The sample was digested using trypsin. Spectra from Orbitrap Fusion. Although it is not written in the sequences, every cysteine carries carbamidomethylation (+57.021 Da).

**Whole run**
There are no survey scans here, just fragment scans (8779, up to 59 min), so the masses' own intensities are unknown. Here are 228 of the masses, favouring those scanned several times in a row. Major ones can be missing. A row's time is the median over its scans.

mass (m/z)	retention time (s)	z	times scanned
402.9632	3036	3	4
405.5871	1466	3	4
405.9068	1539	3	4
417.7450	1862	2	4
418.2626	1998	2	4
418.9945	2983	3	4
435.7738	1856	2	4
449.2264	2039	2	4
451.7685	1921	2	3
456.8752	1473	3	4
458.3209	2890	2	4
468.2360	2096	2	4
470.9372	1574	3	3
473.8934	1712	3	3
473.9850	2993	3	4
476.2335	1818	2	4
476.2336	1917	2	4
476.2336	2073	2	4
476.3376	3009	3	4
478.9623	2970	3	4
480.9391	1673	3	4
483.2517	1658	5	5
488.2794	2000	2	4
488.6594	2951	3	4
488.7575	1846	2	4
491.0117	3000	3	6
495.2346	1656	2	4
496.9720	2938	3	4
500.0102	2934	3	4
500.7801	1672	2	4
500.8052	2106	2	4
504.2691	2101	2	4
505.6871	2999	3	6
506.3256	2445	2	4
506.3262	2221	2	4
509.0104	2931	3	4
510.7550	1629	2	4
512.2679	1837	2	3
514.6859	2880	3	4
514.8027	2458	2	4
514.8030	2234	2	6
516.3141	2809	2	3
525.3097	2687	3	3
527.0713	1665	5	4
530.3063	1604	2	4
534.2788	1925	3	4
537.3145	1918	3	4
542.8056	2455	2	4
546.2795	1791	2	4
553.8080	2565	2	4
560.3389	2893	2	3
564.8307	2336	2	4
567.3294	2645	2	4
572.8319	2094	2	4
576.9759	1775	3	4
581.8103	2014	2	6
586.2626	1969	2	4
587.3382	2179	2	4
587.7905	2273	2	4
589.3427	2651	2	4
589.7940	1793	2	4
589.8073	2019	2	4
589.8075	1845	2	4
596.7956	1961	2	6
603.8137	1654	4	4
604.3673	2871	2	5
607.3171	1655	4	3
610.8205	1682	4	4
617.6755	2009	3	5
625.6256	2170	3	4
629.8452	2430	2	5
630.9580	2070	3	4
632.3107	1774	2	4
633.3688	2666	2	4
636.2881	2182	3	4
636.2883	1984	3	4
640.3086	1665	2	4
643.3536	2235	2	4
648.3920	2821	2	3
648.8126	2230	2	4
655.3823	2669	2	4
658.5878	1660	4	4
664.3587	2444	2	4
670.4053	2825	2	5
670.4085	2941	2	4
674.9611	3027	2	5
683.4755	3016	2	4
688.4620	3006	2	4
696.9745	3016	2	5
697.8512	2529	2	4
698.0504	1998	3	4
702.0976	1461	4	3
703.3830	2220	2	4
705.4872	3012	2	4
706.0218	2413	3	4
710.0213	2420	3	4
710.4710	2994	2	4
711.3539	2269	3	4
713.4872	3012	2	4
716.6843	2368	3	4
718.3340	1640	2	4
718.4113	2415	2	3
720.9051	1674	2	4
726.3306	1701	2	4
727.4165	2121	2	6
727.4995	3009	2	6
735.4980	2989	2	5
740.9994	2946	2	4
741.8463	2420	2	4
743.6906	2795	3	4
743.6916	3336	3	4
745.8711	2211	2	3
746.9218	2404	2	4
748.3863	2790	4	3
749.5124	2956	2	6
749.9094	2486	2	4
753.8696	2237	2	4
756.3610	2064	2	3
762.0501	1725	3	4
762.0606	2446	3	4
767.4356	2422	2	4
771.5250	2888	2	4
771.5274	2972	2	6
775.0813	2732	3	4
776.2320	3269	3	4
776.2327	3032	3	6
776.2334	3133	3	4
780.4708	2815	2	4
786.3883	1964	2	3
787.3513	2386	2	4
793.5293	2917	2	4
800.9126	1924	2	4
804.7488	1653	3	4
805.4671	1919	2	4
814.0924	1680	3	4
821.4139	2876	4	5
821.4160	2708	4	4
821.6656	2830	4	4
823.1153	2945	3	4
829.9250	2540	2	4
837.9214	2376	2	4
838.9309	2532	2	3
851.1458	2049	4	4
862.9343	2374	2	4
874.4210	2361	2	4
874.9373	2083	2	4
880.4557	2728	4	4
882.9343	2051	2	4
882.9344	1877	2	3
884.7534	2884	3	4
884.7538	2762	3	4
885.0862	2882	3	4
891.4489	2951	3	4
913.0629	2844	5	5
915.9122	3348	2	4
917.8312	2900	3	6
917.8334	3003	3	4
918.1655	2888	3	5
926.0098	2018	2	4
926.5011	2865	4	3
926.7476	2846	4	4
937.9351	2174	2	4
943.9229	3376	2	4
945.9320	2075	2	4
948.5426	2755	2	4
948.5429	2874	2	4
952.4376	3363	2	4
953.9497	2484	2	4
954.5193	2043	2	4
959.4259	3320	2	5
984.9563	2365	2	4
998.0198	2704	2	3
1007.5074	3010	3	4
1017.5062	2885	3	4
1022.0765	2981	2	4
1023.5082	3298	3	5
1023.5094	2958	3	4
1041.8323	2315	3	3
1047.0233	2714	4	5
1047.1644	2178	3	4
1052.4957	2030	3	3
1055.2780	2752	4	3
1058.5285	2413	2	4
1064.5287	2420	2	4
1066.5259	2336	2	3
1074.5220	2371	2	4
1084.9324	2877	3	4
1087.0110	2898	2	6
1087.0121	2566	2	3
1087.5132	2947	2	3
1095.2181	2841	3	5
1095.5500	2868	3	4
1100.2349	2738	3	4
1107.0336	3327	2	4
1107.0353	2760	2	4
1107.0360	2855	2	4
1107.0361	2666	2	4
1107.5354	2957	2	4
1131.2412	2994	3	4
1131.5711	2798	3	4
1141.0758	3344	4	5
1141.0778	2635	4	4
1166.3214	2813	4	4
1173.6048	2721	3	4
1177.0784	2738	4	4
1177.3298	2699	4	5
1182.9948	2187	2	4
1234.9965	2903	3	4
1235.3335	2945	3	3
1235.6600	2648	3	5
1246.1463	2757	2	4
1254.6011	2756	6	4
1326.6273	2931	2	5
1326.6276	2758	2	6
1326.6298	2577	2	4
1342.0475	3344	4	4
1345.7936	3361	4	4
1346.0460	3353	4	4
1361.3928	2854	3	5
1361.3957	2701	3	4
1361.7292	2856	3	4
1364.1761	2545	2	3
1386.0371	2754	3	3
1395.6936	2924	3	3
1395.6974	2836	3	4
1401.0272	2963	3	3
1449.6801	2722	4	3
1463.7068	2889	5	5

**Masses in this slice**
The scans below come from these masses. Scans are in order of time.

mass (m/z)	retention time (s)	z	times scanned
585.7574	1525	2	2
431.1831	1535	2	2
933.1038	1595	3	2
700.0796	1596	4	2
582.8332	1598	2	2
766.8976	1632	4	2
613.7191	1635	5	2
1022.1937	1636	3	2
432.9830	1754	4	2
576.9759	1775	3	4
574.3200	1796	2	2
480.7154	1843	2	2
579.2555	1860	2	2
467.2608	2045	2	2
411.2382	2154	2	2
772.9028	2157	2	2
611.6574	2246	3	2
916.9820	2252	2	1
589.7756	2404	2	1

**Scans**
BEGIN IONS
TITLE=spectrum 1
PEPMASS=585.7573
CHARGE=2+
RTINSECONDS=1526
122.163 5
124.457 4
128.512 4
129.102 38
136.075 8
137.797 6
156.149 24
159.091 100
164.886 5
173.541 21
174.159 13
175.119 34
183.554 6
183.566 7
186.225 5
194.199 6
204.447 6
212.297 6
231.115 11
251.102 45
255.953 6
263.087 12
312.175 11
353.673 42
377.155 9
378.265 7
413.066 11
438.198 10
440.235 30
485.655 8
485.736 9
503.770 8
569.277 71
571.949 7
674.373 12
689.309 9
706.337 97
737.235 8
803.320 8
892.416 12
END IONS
Matched peaks: 136.075 [imm Y] | 159.091 [imm W] | 175.119 [y1] | 251.102 [a2] | 312.175 [y2] | 353.673 [y5²⁺] | 438.198 [y6-NH3²⁺] | 440.235 [y3] | 569.277 [y4] | 689.309 [y5-NH3] | 706.337 [y5] | 892.416 [y6]
Top candidate: DYWHEQHR (confident, 99%)

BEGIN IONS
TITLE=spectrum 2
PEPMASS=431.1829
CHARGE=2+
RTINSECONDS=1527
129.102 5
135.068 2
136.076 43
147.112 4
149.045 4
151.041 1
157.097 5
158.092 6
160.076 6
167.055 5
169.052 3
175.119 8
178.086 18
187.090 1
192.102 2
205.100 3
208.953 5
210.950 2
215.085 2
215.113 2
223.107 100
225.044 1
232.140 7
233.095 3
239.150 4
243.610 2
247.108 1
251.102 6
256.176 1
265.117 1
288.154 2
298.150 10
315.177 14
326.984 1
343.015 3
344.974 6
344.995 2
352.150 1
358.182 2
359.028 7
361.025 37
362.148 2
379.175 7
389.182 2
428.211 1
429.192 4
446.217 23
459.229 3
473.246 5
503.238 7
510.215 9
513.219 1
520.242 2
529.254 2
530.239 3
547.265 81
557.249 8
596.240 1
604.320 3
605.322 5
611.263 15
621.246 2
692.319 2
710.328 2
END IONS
Matched peaks: 136.076 [imm Y] | 158.092 [y1-NH3] | 175.119 [y1] | 215.113 [y2-NH3] | 223.107 [a2] | 232.140 [y2] | 251.102 [b2] | 315.177 [y3-CH4SO] | 352.150 [b3] | 362.148 [y3-NH3] | 379.175 [y3] | 446.217 [y4-CH4SO] | 510.215 [y4] | 547.265 [y5-CH4SO] | 611.263 [y5] | 710.328 [y6-CH4SO]
Top candidate: SYTMM[+15.9949]GR (confident, 99%)

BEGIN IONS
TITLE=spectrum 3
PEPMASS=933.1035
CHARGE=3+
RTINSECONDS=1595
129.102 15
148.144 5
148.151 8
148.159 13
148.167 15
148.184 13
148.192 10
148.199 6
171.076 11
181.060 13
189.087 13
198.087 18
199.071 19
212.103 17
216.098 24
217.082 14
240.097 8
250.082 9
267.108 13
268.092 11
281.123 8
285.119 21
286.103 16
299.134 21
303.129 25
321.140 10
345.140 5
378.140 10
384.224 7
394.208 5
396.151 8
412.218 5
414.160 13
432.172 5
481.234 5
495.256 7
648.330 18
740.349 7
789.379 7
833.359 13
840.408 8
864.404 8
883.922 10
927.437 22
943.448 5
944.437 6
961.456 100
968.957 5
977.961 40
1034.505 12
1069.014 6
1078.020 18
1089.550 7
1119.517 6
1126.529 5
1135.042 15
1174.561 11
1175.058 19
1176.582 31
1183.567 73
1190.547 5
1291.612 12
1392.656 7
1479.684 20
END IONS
Matched peaks: 129.102 [y1-H2O] | 189.087 [a2] | 198.087 [int(SQ-H2O)] | 199.071 [b2-H2O] | 212.103 [int(PN)] | 216.098 [int(SQ)] | 217.082 [b2] | 281.123 [int(PNS-H2O)] | 285.119 [int(SSQ-H2O)] | 286.103 [b3-H2O] | 299.134 [int(PNS)] | 303.129 [int(SSQ)] | 412.218 [int(PNSL)] | 414.160 [b4-H2O] | 432.172 [b4] | 481.234 [y8²⁺] | 648.330 [y5] | 740.349 [y13²⁺] | 840.408 [y15²⁺] | 864.404 [y7] | 883.922 [y16²⁺] | 927.437 [y17²⁺] | 943.448 [y8-H2O] | 944.437 [b9] | 961.456 [y8] | 968.957 [y18-H2O²⁺] | 977.961 [y18²⁺] | 1034.505 [y19²⁺] | 1069.014 [y20-H2O²⁺] | 1078.020 [y20²⁺] | 1089.550 [y9] | 1126.529 [y21-NH3²⁺] | 1135.042 [y21²⁺] | 1174.561 [y22-H2O²⁺] | 1175.058 [y22-NH3²⁺] | 1176.582 [y10] | 1183.567 [y22²⁺] | 1291.612 [y11] | 1392.656 [y12] | 1479.684 [y13]
Top candidate: ESSQPNSLTSSSISTDSKPSESREEK (confident, 99%)

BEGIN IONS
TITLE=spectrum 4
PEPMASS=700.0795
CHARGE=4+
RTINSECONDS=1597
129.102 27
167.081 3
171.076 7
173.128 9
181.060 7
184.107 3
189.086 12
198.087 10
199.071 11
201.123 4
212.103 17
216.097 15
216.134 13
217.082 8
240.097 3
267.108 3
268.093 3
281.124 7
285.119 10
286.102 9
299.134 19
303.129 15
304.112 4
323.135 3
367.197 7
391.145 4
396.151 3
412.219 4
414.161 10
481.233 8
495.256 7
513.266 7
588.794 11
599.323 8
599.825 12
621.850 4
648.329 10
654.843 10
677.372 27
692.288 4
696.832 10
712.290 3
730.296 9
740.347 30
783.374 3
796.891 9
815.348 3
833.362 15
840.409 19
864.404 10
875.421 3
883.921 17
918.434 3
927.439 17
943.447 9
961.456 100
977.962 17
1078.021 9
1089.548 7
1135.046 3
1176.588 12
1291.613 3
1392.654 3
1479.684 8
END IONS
Same neutral mass as scan 3, at another charge and at about the same time. Shared peaks include scan 3's y13, y13²⁺, y15²⁺, y16²⁺, y17²⁺, y18²⁺, y20²⁺ and y21²⁺.
Matched peaks: 129.102 [y1-H2O] | 173.128 [int(SL-CO)] | 184.107 [int(PN-CO)] | 189.086 [a2] | 198.087 [int(SQ-H2O)] | 199.071 [b2-H2O] | 201.123 [int(SL)] | 212.103 [int(PN)] | 216.097 [int(SQ)] | 216.134 [int(SK)] | 217.082 [b2] | 281.124 [int(PNS-H2O)] | 285.119 [int(SSQ-H2O)] | 286.102 [b3-H2O] | 299.134 [int(PNS)] | 303.129 [int(SSQ)] | 304.112 [b3] | 391.145 [int(STDS)] | 412.219 [int(PNSL)] | 414.161 [b4-H2O] | 481.233 [y8²⁺] | 513.266 [int(PNSLT)] | 588.794 [y10²⁺] | 648.329 [y5] | 696.832 [y12²⁺] | 712.290 [b7-H2O] | 730.296 [b7] | 740.347 [y13²⁺] | 796.891 [y14²⁺] | 840.409 [y15²⁺] | 864.404 [y7] | 883.921 [y16²⁺] | 918.434 [y17-H2O²⁺] | 927.439 [y17²⁺] | 943.447 [y8-H2O] | 961.456 [y8] | 977.962 [y18²⁺] | 1078.021 [y20²⁺] | 1089.548 [y9] | 1135.046 [y21²⁺] | 1176.588 [y10] | 1291.613 [y11] | 1392.654 [y12] | 1479.684 [y13]
Top candidate: ESSQPNSLTSSSISTDSKPSESREEK (confident, 99%)

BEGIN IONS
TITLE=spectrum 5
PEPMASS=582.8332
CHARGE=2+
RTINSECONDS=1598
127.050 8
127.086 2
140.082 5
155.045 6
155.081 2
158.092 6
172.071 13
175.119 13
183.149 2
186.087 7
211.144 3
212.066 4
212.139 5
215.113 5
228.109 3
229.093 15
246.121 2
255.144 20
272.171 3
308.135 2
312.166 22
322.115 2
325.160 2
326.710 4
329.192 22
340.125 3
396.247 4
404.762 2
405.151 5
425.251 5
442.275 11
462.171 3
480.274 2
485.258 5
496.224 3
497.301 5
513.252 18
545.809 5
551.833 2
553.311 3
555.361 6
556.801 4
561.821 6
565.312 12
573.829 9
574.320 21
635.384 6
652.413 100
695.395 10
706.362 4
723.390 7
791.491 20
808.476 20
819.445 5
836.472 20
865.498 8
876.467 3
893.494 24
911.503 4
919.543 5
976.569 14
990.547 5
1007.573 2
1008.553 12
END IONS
Matched peaks: 127.086 [int(GP-CO)] | 155.045 [b2-NH3] | 155.081 [int(GP)] | 158.092 [y1-NH3] | 172.071 [b2] | 175.119 [y1] | 183.149 [int(PL-CO)] | 186.087 [int(GQ)] | 211.144 [int(PL)] | 212.066 [b3-NH3] | 229.093 [b3] | 255.144 [y2-NH3] | 272.171 [y2] | 312.166 [y3-NH3] | 326.710 [y6²⁺] | 329.192 [y3] | 340.125 [b4-NH3] | 396.247 [y7-NH3²⁺] | 404.762 [y7²⁺] | 425.251 [y4-NH3] | 442.275 [y4] | 485.258 [a5] | 496.224 [b5-NH3] | 497.301 [y9²⁺] | 513.252 [b5] | 545.809 [y10-NH3²⁺] | 555.361 [y5] | 573.829 [parent-H2O²⁺] | 574.320 [parent-NH3²⁺] | 635.384 [y6-NH3] | 652.413 [y6] | 695.395 [a7] | 706.362 [b7-NH3] | 723.390 [b7] | 791.491 [y7-NH3] | 808.476 [a8] | 819.445 [b8-NH3] | 836.472 [b8] | 865.498 [a9] | 876.467 [b9-NH3] | 893.494 [b9] | 919.543 [y8-NH3] | 976.569 [y9-NH3] | 990.547 [b10]
Top candidate: GNGQRPLLGPR (confident, 99%)

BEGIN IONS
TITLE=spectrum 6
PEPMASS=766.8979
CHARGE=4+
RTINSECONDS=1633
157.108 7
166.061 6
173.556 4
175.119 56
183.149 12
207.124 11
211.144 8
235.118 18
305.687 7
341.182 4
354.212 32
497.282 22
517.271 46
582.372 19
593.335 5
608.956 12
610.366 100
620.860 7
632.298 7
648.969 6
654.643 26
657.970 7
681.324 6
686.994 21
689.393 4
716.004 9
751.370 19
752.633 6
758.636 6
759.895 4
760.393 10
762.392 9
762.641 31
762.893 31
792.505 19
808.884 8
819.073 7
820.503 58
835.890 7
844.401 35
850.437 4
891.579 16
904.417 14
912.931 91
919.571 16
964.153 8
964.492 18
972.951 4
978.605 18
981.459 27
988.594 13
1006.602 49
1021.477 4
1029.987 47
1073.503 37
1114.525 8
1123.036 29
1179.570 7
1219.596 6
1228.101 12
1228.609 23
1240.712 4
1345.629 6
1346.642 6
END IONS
Matched peaks: 157.108 [y1-H2O] | 175.119 [y1] | 183.149 [int(IP-CO)] | 207.124 [int(PH-CO)] | 211.144 [int(IP)] | 235.118 [int(PH)] | 305.687 [b6²⁺] | 341.182 [int(PTAA)] | 354.212 [b7²⁺] | 497.282 [b5] | 517.271 [y4] | 582.372 [a6] | 593.335 [b6-NH3] | 608.956 [y16³⁺] | 610.366 [b6] | 620.860 [b12²⁺] | 632.298 [y5] | 654.643 [y17³⁺] | 686.994 [y18³⁺] | 689.393 [b13²⁺] | 716.004 [y19³⁺] | 751.370 [y13²⁺] | 760.393 [y6] | 762.392 [parent-H2O⁴⁺] | 762.641 [parent-NH3⁴⁺] | 762.893 [parent-NH3⁴⁺ iso1] | 792.505 [a8] | 808.884 [y14²⁺] | 819.073 [y22³⁺] | 820.503 [b8] | 835.890 [y15-NH3²⁺] | 844.401 [y15²⁺] | 891.579 [a9] | 904.417 [y16-NH3²⁺] | 912.931 [y16²⁺] | 919.571 [b9] | 964.153 [b27³⁺] | 964.492 [b27³⁺ iso1] | 972.951 [y17-NH3²⁺] | 978.605 [a10] | 981.459 [y17²⁺] | 988.594 [b10-H2O] | 1006.602 [b10] | 1021.477 [y18-NH3²⁺] | 1029.987 [y18²⁺] | 1073.503 [y19²⁺] | 1114.525 [y20-NH3²⁺] | 1123.036 [y20²⁺] | 1179.570 [y21²⁺] | 1219.596 [y22-NH3²⁺] | 1228.101 [y22²⁺] | 1228.609 [y22²⁺ iso1] | 1240.712 [b12] | 1345.629 [y12] | 1346.642 [y12 iso1]
Top candidate: RPTAAIPIVSPHHADRPANSSEKDNIDR (confident, 99%)

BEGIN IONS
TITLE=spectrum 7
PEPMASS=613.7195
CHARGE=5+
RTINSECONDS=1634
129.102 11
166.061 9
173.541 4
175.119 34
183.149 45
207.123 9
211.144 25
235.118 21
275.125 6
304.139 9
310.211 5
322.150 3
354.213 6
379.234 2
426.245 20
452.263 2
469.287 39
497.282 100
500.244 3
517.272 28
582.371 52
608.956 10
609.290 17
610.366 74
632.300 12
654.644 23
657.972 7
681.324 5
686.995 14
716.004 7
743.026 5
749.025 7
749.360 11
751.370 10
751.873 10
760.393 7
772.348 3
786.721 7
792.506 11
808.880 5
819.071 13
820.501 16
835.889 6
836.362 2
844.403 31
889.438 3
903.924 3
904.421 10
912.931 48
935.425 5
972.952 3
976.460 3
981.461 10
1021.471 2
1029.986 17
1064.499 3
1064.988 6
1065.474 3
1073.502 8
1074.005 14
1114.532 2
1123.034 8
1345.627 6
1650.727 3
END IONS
The same neutral mass as scan 6, in a different charge state and at about the same time. The peaks in common include scan 6's y17²⁺, y17³⁺, y18²⁺, y18³⁺, y19²⁺, y19³⁺, y20²⁺ and y22³⁺.
Matched peaks: 175.119 [y1] | 183.149 [int(IP-CO)] | 207.123 [int(PH-CO)] | 211.144 [int(IP)] | 235.118 [int(PH)] | 275.125 [int(HH)] | 304.139 [int(SPH-H2O)] | 310.211 [int(PIV)] | 322.150 [int(SPH)] | 354.213 [b7²⁺] | 426.245 [b4] | 469.287 [a5] | 497.282 [b5] | 500.244 [y4-NH3] | 517.272 [y4] | 582.371 [a6] | 608.956 [y16³⁺] | 609.290 [y16³⁺ iso1] | 610.366 [b6] | 632.300 [y5] | 654.644 [y17³⁺] | 686.995 [y18³⁺] | 716.004 [y19³⁺] | 749.025 [y20³⁺] | 749.360 [y20³⁺ iso1] | 751.370 [y13²⁺] | 751.873 [y13²⁺ iso1] | 760.393 [y6] | 786.721 [y21³⁺] | 792.506 [a8] | 808.880 [y14²⁺] | 819.071 [y22³⁺] | 820.501 [b8] | 835.889 [y15-NH3²⁺] | 844.403 [y15²⁺] | 889.438 [y7] | 903.924 [y16-H2O²⁺] | 904.421 [y16-NH3²⁺] | 912.931 [y16²⁺] | 972.952 [y17-NH3²⁺] | 976.460 [y8] | 981.461 [y17²⁺] | 1021.471 [y18-NH3²⁺] | 1029.986 [y18²⁺] | 1064.499 [y19-H2O²⁺] | 1064.988 [y19-NH3²⁺] | 1073.502 [y19²⁺] | 1074.005 [y19²⁺ iso1] | 1114.532 [y20-NH3²⁺] | 1123.034 [y20²⁺] | 1345.627 [y12]
Top candidate: RPTAAIPIVSPHHADRPANSSEKDNIDR (confident, 99%)

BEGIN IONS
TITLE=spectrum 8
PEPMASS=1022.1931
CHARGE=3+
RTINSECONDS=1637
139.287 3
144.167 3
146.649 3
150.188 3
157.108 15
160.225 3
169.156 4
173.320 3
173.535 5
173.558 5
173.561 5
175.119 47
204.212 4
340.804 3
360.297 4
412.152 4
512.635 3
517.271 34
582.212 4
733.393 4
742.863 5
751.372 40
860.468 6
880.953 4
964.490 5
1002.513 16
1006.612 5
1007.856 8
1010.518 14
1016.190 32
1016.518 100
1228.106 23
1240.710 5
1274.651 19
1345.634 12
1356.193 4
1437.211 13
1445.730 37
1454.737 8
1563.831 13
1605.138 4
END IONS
The same neutral mass as scan 7, at another charge and at about the same time. Shared peaks include scan 7's y1, y4, y12 and y13²⁺.
Matched peaks: 157.108 [y1-H2O] | 175.119 [y1] | 517.271 [y4] | 742.863 [y13-NH3²⁺] | 751.372 [y13²⁺] | 860.468 [b16²⁺] | 1006.612 [b10] | 1016.190 [parent-H2O³⁺] | 1016.518 [parent-NH3³⁺] | 1228.106 [y22²⁺] | 1240.710 [b12] | 1274.651 [b24²⁺] | 1345.634 [y12] | 1437.211 [b27-NH3²⁺] | 1445.730 [b27²⁺] | 1454.737 [y27²⁺] | 1563.831 [b15]
Top candidate: RPTAAIPIVSPHHADRPANSSEKDNIDR (probable, 90%)

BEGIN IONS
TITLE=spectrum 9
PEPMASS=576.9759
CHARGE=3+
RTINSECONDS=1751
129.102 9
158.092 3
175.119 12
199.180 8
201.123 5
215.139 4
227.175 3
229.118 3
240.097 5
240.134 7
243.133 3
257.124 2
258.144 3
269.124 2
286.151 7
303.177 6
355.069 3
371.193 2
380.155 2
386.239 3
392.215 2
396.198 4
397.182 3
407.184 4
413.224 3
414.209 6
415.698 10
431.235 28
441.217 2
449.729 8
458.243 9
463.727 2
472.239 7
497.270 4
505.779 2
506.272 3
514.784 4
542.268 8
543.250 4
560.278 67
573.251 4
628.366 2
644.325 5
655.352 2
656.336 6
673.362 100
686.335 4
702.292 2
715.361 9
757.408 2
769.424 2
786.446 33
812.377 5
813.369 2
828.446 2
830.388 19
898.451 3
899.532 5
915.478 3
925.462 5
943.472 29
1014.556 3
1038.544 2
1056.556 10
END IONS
Matched peaks: 158.092 [y1-NH3] | 175.119 [y1] | 199.180 [int(LL-CO)] | 201.123 [int(DL-CO)] | 215.139 [int(LE-CO)] | 227.175 [int(LL)] | 229.118 [int(DL)] | 240.134 [b2-H2O] | 243.133 [int(LE)] | 257.124 [int(QQ)] | 258.144 [b2] | 286.151 [y2-NH3] | 303.177 [y2] | 371.193 [int(LEQ)] | 386.239 [b3] | 407.184 [b7-NH3²⁺] | 413.224 [y3-H2O] | 414.209 [y3-NH3] | 415.698 [b7²⁺] | 431.235 [y3] | 463.727 [b8-NH3²⁺] | 472.239 [b8²⁺] | 497.270 [b4-H2O] | 542.268 [y4-H2O] | 543.250 [y4-NH3] | 560.278 [y4] | 644.325 [b5] | 655.352 [y5-H2O] | 656.336 [y5-NH3] | 673.362 [y5] | 715.361 [b6] | 769.424 [y6-NH3] | 786.446 [y6] | 812.377 [b7-H2O] | 813.369 [b7-NH3] | 830.388 [b7] | 899.532 [y7] | 915.478 [a8] | 925.462 [b8-H2O] | 943.472 [b8] | 1014.556 [y8] | 1038.544 [b9-H2O] | 1056.556 [b9]
Top candidate: KEKEEADLLLEQQR (confident, 99%)

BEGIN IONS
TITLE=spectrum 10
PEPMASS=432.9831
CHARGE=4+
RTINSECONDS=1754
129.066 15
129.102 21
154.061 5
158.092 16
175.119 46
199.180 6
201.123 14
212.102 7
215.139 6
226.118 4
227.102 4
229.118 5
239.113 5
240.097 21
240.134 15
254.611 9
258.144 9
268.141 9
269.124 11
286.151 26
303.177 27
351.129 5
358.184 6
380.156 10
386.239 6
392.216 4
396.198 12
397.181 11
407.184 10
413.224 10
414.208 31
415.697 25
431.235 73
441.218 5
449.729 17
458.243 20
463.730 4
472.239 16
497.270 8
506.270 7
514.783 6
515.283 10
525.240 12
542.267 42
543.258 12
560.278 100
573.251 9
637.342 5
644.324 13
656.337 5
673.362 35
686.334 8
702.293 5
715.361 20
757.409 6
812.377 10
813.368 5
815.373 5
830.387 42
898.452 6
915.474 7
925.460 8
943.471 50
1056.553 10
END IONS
The same neutral mass as scan 9, in a different charge state and at about the same time. Shared peaks include scan 9's b8, b8²⁺, b9, y1, y2, y3, y4 and y5.
Matched peaks: 158.092 [y1-NH3] | 175.119 [y1] | 201.123 [int(DL-CO)] | 229.118 [int(DL)] | 240.134 [b2-H2O] | 258.144 [b2] | 286.151 [y2-NH3] | 303.177 [y2] | 358.184 [b6²⁺] | 386.239 [b3] | 407.184 [b7-NH3²⁺] | 413.224 [y3-H2O] | 414.208 [y3-NH3] | 415.697 [b7²⁺] | 431.235 [y3] | 463.730 [b8-NH3²⁺] | 472.239 [b8²⁺] | 497.270 [b4-H2O] | 515.283 [b4] | 542.267 [y4-H2O] | 560.278 [y4] | 644.324 [b5] | 656.337 [y5-NH3] | 673.362 [y5] | 715.361 [b6] | 812.377 [b7-H2O] | 813.368 [b7-NH3] | 830.387 [b7] | 915.474 [a8] | 925.460 [b8-H2O] | 943.471 [b8] | 1056.553 [b9]
Top candidate: KEKEEADLLLEQQR (confident, 99%)

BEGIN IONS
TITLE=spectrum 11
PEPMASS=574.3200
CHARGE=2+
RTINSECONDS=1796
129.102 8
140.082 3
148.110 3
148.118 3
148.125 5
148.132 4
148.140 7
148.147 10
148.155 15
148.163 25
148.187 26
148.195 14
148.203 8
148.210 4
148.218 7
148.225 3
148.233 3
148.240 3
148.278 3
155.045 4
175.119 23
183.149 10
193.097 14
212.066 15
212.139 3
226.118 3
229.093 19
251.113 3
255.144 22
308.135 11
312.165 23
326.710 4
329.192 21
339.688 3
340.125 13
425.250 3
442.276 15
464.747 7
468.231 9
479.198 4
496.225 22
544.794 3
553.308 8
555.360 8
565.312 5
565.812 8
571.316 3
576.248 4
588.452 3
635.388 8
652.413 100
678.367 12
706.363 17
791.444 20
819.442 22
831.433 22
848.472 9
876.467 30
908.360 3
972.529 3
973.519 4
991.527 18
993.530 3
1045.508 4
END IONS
Relative to scan 5, this peptide measures about 17.03 Da lighter. Shared peaks include scan 5's y1, y3, y4, y5, y6 and y6²⁺. Moved by the same mass: that scan's b2 to 155.045, b3 to 212.066, b5 to 496.225, b7 to 706.363, b8 to 819.442.
Matched peaks: 155.045 [b2] | 175.119 [y1] | 212.066 [b3] | 255.144 [y2-NH3] | 312.165 [y3-NH3] | 326.710 [y6²⁺] | 329.192 [y3] | 340.125 [b4] | 425.250 [y4-NH3] | 442.276 [y4] | 468.231 [a5] | 479.198 [b5-NH3] | 496.225 [b5] | 555.360 [y5] | 565.312 [parent-H2O²⁺] | 576.248 [b6-NH3] | 635.388 [y6-NH3] | 652.413 [y6] | 678.367 [a7] | 706.363 [b7] | 819.442 [b8] | 848.472 [a9] | 876.467 [b9] | 973.519 [b10]
Top candidate: GN[-17.0265]GQRPLLGPR (possible, 60%) or GNGQ[-17.0265]RPLLGPR (unlikely, 15%)

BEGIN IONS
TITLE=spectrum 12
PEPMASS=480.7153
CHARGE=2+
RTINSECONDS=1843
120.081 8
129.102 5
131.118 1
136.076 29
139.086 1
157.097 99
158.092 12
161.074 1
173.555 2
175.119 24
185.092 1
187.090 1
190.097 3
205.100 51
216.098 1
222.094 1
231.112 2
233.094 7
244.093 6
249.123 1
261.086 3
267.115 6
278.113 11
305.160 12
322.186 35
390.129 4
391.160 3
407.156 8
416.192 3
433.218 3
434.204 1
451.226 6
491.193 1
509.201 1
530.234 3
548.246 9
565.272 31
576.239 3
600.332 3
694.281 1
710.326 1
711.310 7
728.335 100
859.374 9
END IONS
Matched peaks: 120.081 [imm F] | 136.076 [imm Y] | 158.092 [y1-NH3] | 175.119 [y1] | 205.100 [a2] | 216.098 [int(NE-CO)] | 233.094 [b2] | 244.093 [int(NE)] | 278.113 [int(YN)] | 305.160 [y2-NH3] | 322.186 [y2] | 391.160 [int(NEF)] | 407.156 [int(YNE)] | 433.218 [y3-H2O] | 434.204 [y3-NH3] | 451.226 [y3] | 548.246 [y4-NH3] | 565.272 [y4] | 710.326 [y5-H2O] | 711.310 [y5-NH3] | 728.335 [y5] | 859.374 [y6]
Top candidate: TMYNEFR (confident, 99%)

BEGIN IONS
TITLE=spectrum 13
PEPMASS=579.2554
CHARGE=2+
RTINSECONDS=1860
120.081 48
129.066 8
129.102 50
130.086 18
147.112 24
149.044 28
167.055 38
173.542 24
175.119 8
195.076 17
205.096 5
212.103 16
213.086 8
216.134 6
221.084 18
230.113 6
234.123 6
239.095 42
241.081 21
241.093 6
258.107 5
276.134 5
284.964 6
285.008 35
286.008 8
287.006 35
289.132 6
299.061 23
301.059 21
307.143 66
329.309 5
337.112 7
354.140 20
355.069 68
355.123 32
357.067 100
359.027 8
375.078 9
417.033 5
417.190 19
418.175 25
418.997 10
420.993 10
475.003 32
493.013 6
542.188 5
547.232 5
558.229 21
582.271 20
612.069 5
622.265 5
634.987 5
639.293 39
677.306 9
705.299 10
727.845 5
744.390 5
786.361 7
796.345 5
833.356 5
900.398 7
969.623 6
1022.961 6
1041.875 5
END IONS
Matched peaks: 120.081 [imm F] | 129.102 [y1-H2O] | 130.086 [y1-NH3] | 147.112 [y1] | 230.113 [a2] | 241.081 [b2-NH3] | 258.107 [b2] | 289.132 [y2-H2O] | 307.143 [y2] | 354.140 [b3-H2O] | 355.123 [b3-NH3] | 417.190 [y3-H2O] | 418.175 [y3-NH3] | 558.229 [b5-H2O] | 582.271 [y4] | 622.265 [y5-NH3] | 639.293 [y5] | 705.299 [b6-H2O] | 786.361 [y6] | 833.356 [b7-H2O] | 900.398 [y7]
Top candidate: QENFGFQCK (confident, 99%)

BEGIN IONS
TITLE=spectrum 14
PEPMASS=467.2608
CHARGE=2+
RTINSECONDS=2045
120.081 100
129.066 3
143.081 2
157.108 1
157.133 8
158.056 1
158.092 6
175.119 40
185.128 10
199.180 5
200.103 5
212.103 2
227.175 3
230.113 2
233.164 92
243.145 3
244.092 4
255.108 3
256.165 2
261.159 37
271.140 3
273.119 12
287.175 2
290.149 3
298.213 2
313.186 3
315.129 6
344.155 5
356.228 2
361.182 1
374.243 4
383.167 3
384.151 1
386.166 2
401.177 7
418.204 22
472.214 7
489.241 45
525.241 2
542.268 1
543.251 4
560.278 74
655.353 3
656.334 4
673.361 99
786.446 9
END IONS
Matched peaks: 120.081 [imm F] | 129.066 [int(AG)] | 143.081 [int(AA)] | 157.108 [y1-H2O] | 157.133 [int(LA-CO)] | 158.092 [y1-NH3] | 175.119 [y1] | 185.128 [int(LA)] | 199.180 [int(LL-CO)] | 200.103 [int(AAG)] | 227.175 [int(LL)] | 233.164 [a2] | 244.092 [int(GAD)] | 256.165 [int(LAA)] | 261.159 [b2] | 271.140 [int(AAGA)] | 273.119 [y2-NH3] | 290.149 [y2] | 298.213 [int(LLA)] | 313.186 [int(LAAG)] | 315.129 [int(AGAD)] | 344.155 [y3-NH3] | 361.182 [y3] | 374.243 [b3] | 401.177 [y4-NH3] | 418.204 [y4] | 472.214 [y5-NH3] | 489.241 [y5] | 542.268 [y6-H2O] | 543.251 [y6-NH3] | 560.278 [y6] | 655.353 [y7-H2O] | 656.334 [y7-NH3] | 673.361 [y7] | 786.446 [y8]
Top candidate: FLLAAGADR (confident, 99%)

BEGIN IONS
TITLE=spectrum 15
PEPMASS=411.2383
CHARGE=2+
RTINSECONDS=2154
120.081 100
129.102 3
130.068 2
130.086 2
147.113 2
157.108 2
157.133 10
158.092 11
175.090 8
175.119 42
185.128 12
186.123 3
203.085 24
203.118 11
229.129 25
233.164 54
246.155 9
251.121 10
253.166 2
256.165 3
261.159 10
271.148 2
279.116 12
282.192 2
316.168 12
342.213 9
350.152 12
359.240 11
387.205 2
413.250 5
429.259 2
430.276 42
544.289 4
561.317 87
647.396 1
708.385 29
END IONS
Matched peaks: 120.081 [imm F] | 157.108 [y1-H2O] | 157.133 [int(AI-CO)] | 158.092 [y1-NH3] | 175.090 [int(MA-CO)] | 175.119 [y1] | 185.128 [int(AI)] | 203.085 [int(MA)] | 229.129 [y2-NH3] | 233.164 [a2] | 246.155 [y2] | 251.121 [int(FM-CO)] | 256.165 [int(AIA)] | 261.159 [b2] | 279.116 [int(FM)] | 316.168 [int(MAI)] | 342.213 [y3-NH3] | 350.152 [int(FMA)] | 359.240 [y3] | 387.205 [int(MAIA)] | 413.250 [y4-NH3] | 430.276 [y4] | 544.289 [y5-NH3] | 561.317 [y5] | 708.385 [y6]
Top candidate: LFMAIAR (confident, 99%)

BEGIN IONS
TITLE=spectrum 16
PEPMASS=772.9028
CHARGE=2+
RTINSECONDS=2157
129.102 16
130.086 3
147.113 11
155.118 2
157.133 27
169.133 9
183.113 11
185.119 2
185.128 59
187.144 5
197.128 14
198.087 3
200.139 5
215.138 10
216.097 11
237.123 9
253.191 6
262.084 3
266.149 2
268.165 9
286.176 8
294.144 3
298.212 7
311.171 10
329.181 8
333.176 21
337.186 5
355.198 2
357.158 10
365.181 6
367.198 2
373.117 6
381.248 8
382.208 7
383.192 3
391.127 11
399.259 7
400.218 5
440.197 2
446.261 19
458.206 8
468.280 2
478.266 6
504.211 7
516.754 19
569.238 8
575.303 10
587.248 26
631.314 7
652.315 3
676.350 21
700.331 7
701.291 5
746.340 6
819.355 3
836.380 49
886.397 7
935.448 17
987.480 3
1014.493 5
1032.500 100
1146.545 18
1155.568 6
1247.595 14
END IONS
Matched peaks: 129.102 [y1-H2O] | 130.086 [y1-NH3] | 147.113 [y1] | 157.133 [a2] | 169.133 [int(PV-CO)] | 185.128 [b2] | 187.144 [int(LT-CO)] | 197.128 [int(PV)] | 198.087 [int(TN-H2O)] | 215.138 [int(LT)] | 216.097 [int(TN)] | 262.084 [int(CT)] | 268.165 [int(ALT-H2O)] | 286.176 [int(ALT)] | 298.212 [b3] | 311.171 [int(NPV)] | 329.181 [int(LTN)] | 333.176 [y3] | 357.158 [int(PVC)] | 373.117 [int(CTE-H2O)] | 381.248 [b4-H2O] | 391.127 [int(CTE)] | 399.259 [b4] | 400.218 [int(ALTN)] | 446.261 [y4] | 458.206 [int(PVCT)] | 504.211 [int(CTEI)] | 516.754 [y9²⁺] | 575.303 [y5] | 587.248 [int(PVCTE)] | 676.350 [y6] | 700.331 [int(PVCTEI)] | 819.355 [y7-NH3] | 836.380 [y7] | 935.448 [y8] | 1014.493 [y9-H2O] | 1032.500 [y9] | 1146.545 [y10] | 1247.595 [y11]
Top candidate: IALTNPVCTEIGEK (confident, 99%)

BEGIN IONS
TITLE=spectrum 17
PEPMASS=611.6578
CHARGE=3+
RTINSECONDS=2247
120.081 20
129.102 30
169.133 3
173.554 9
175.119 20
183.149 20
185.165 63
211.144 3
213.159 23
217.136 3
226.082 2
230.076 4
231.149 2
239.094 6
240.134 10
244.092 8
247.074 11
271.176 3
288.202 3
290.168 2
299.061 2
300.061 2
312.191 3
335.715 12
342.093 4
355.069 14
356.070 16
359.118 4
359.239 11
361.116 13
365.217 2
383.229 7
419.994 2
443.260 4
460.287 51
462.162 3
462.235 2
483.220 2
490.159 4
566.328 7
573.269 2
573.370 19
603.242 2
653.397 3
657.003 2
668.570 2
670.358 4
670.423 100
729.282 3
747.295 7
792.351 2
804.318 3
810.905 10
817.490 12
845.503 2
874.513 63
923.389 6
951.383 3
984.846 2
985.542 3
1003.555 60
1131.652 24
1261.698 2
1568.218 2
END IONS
Matched peaks: 120.081 [imm F] | 175.119 [y1] | 183.149 [int(PI-CO)] | 185.165 [a2] | 211.144 [int(PI)] | 213.159 [b2] | 226.082 [int(NE-H2O)] | 230.076 [int(DN)] | 244.092 [int(NE)] | 247.074 [int(MD)] | 271.176 [y2-NH3] | 288.202 [y2] | 312.191 [int(PIT)] | 335.715 [y6²⁺] | 359.118 [int(DNE)] | 359.239 [y3] | 361.116 [int(MDN)] | 383.229 [int(PITA)] | 443.260 [y4-NH3] | 460.287 [y4] | 462.235 [int(KEGF)] | 490.159 [int(MDNE)] | 566.328 [y10²⁺] | 573.269 [b5] | 573.370 [y5] | 653.397 [y6-NH3] | 670.423 [y6] | 810.905 [y14²⁺] | 817.490 [y7] | 874.513 [y8] | 985.542 [y9-H2O] | 1003.555 [y9] | 1131.652 [y10]
Top candidate: VLMDNEKEGFPITALR (confident, 99%)

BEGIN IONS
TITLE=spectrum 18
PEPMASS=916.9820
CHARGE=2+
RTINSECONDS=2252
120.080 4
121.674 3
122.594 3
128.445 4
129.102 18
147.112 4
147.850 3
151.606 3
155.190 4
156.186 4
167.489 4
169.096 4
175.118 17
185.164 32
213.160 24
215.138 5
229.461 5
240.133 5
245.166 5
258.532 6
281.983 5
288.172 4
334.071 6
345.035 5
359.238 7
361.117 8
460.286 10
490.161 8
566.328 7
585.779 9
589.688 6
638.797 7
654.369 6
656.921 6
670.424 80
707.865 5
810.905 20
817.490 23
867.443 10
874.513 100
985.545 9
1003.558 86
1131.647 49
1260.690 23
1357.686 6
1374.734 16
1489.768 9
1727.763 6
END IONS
The same neutral mass as scan 17, in a different charge state and at about the same time. Recurring here: scan 17's y4, y6, y7, y8, y9, y10, y10²⁺ and y14²⁺.
Matched peaks: 120.080 [imm F] | 175.118 [y1] | 185.164 [a2] | 213.160 [b2] | 215.138 [int(IT)] | 359.238 [y3] | 361.117 [int(MDN)] | 460.286 [y4] | 490.161 [int(MDNE)] | 566.328 [y10²⁺] | 670.424 [y6] | 810.905 [y14²⁺] | 817.490 [y7] | 867.443 [y15²⁺] | 874.513 [y8] | 985.545 [y9-H2O] | 1003.558 [y9] | 1131.647 [y10] | 1260.690 [y11] | 1374.734 [y12] | 1489.768 [y13]
Top candidate: VLMDNEKEGFPITALR (confident, 99%)

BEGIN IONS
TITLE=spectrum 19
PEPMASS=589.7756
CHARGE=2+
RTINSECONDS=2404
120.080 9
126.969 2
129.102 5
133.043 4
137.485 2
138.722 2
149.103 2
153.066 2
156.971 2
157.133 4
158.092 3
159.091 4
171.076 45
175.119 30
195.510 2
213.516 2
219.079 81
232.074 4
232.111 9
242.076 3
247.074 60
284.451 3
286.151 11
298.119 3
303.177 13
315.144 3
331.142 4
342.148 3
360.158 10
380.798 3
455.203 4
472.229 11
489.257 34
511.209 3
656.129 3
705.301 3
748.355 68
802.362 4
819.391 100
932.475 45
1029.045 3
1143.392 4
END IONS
Matched peaks: 133.043 [imm C(cam)] | 158.092 [y1-NH3] | 159.091 [imm W] | 175.119 [y1] | 219.079 [a2] | 232.074 [int(AC)] | 247.074 [b2] | 286.151 [y2-NH3] | 303.177 [y2] | 315.144 [int(WQ)] | 331.142 [int(ACV)] | 342.148 [b3-H2O] | 360.158 [b3] | 472.229 [y3-NH3] | 489.257 [y3] | 748.355 [y5] | 802.362 [y6-NH3] | 819.391 [y6] | 932.475 [y7]
Top candidate: DMLACVWQR (confident, 99%)

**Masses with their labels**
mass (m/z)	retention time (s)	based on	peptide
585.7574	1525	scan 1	DYWHEQHR
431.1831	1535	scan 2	SYTMM[+15.9949]GR
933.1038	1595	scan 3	ESSQPNSLTSSSISTDSKPSESREEK
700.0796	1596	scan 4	ESSQPNSLTSSSISTDSKPSESREEK
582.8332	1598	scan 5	GNGQRPLLGPR
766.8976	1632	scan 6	RPTAAIPIVSPHHADRPANSSEKDNIDR
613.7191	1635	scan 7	RPTAAIPIVSPHHADRPANSSEKDNIDR
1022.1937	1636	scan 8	RPTAAIPIVSPHHADRPANSSEKDNIDR
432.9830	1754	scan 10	KEKEEADLLLEQQR
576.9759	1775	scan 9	KEKEEADLLLEQQR
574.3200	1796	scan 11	GN[-17.0265]GQRPLLGPR (uncertain)
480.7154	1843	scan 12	TMYNEFR
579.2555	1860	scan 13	QENFGFQCK
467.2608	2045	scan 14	FLLAAGADR
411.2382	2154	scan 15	LFMAIAR
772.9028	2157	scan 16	IALTNPVCTEIGEK
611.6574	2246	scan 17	VLMDNEKEGFPITALR
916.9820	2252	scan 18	VLMDNEKEGFPITALR
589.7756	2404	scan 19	DMLACVWQR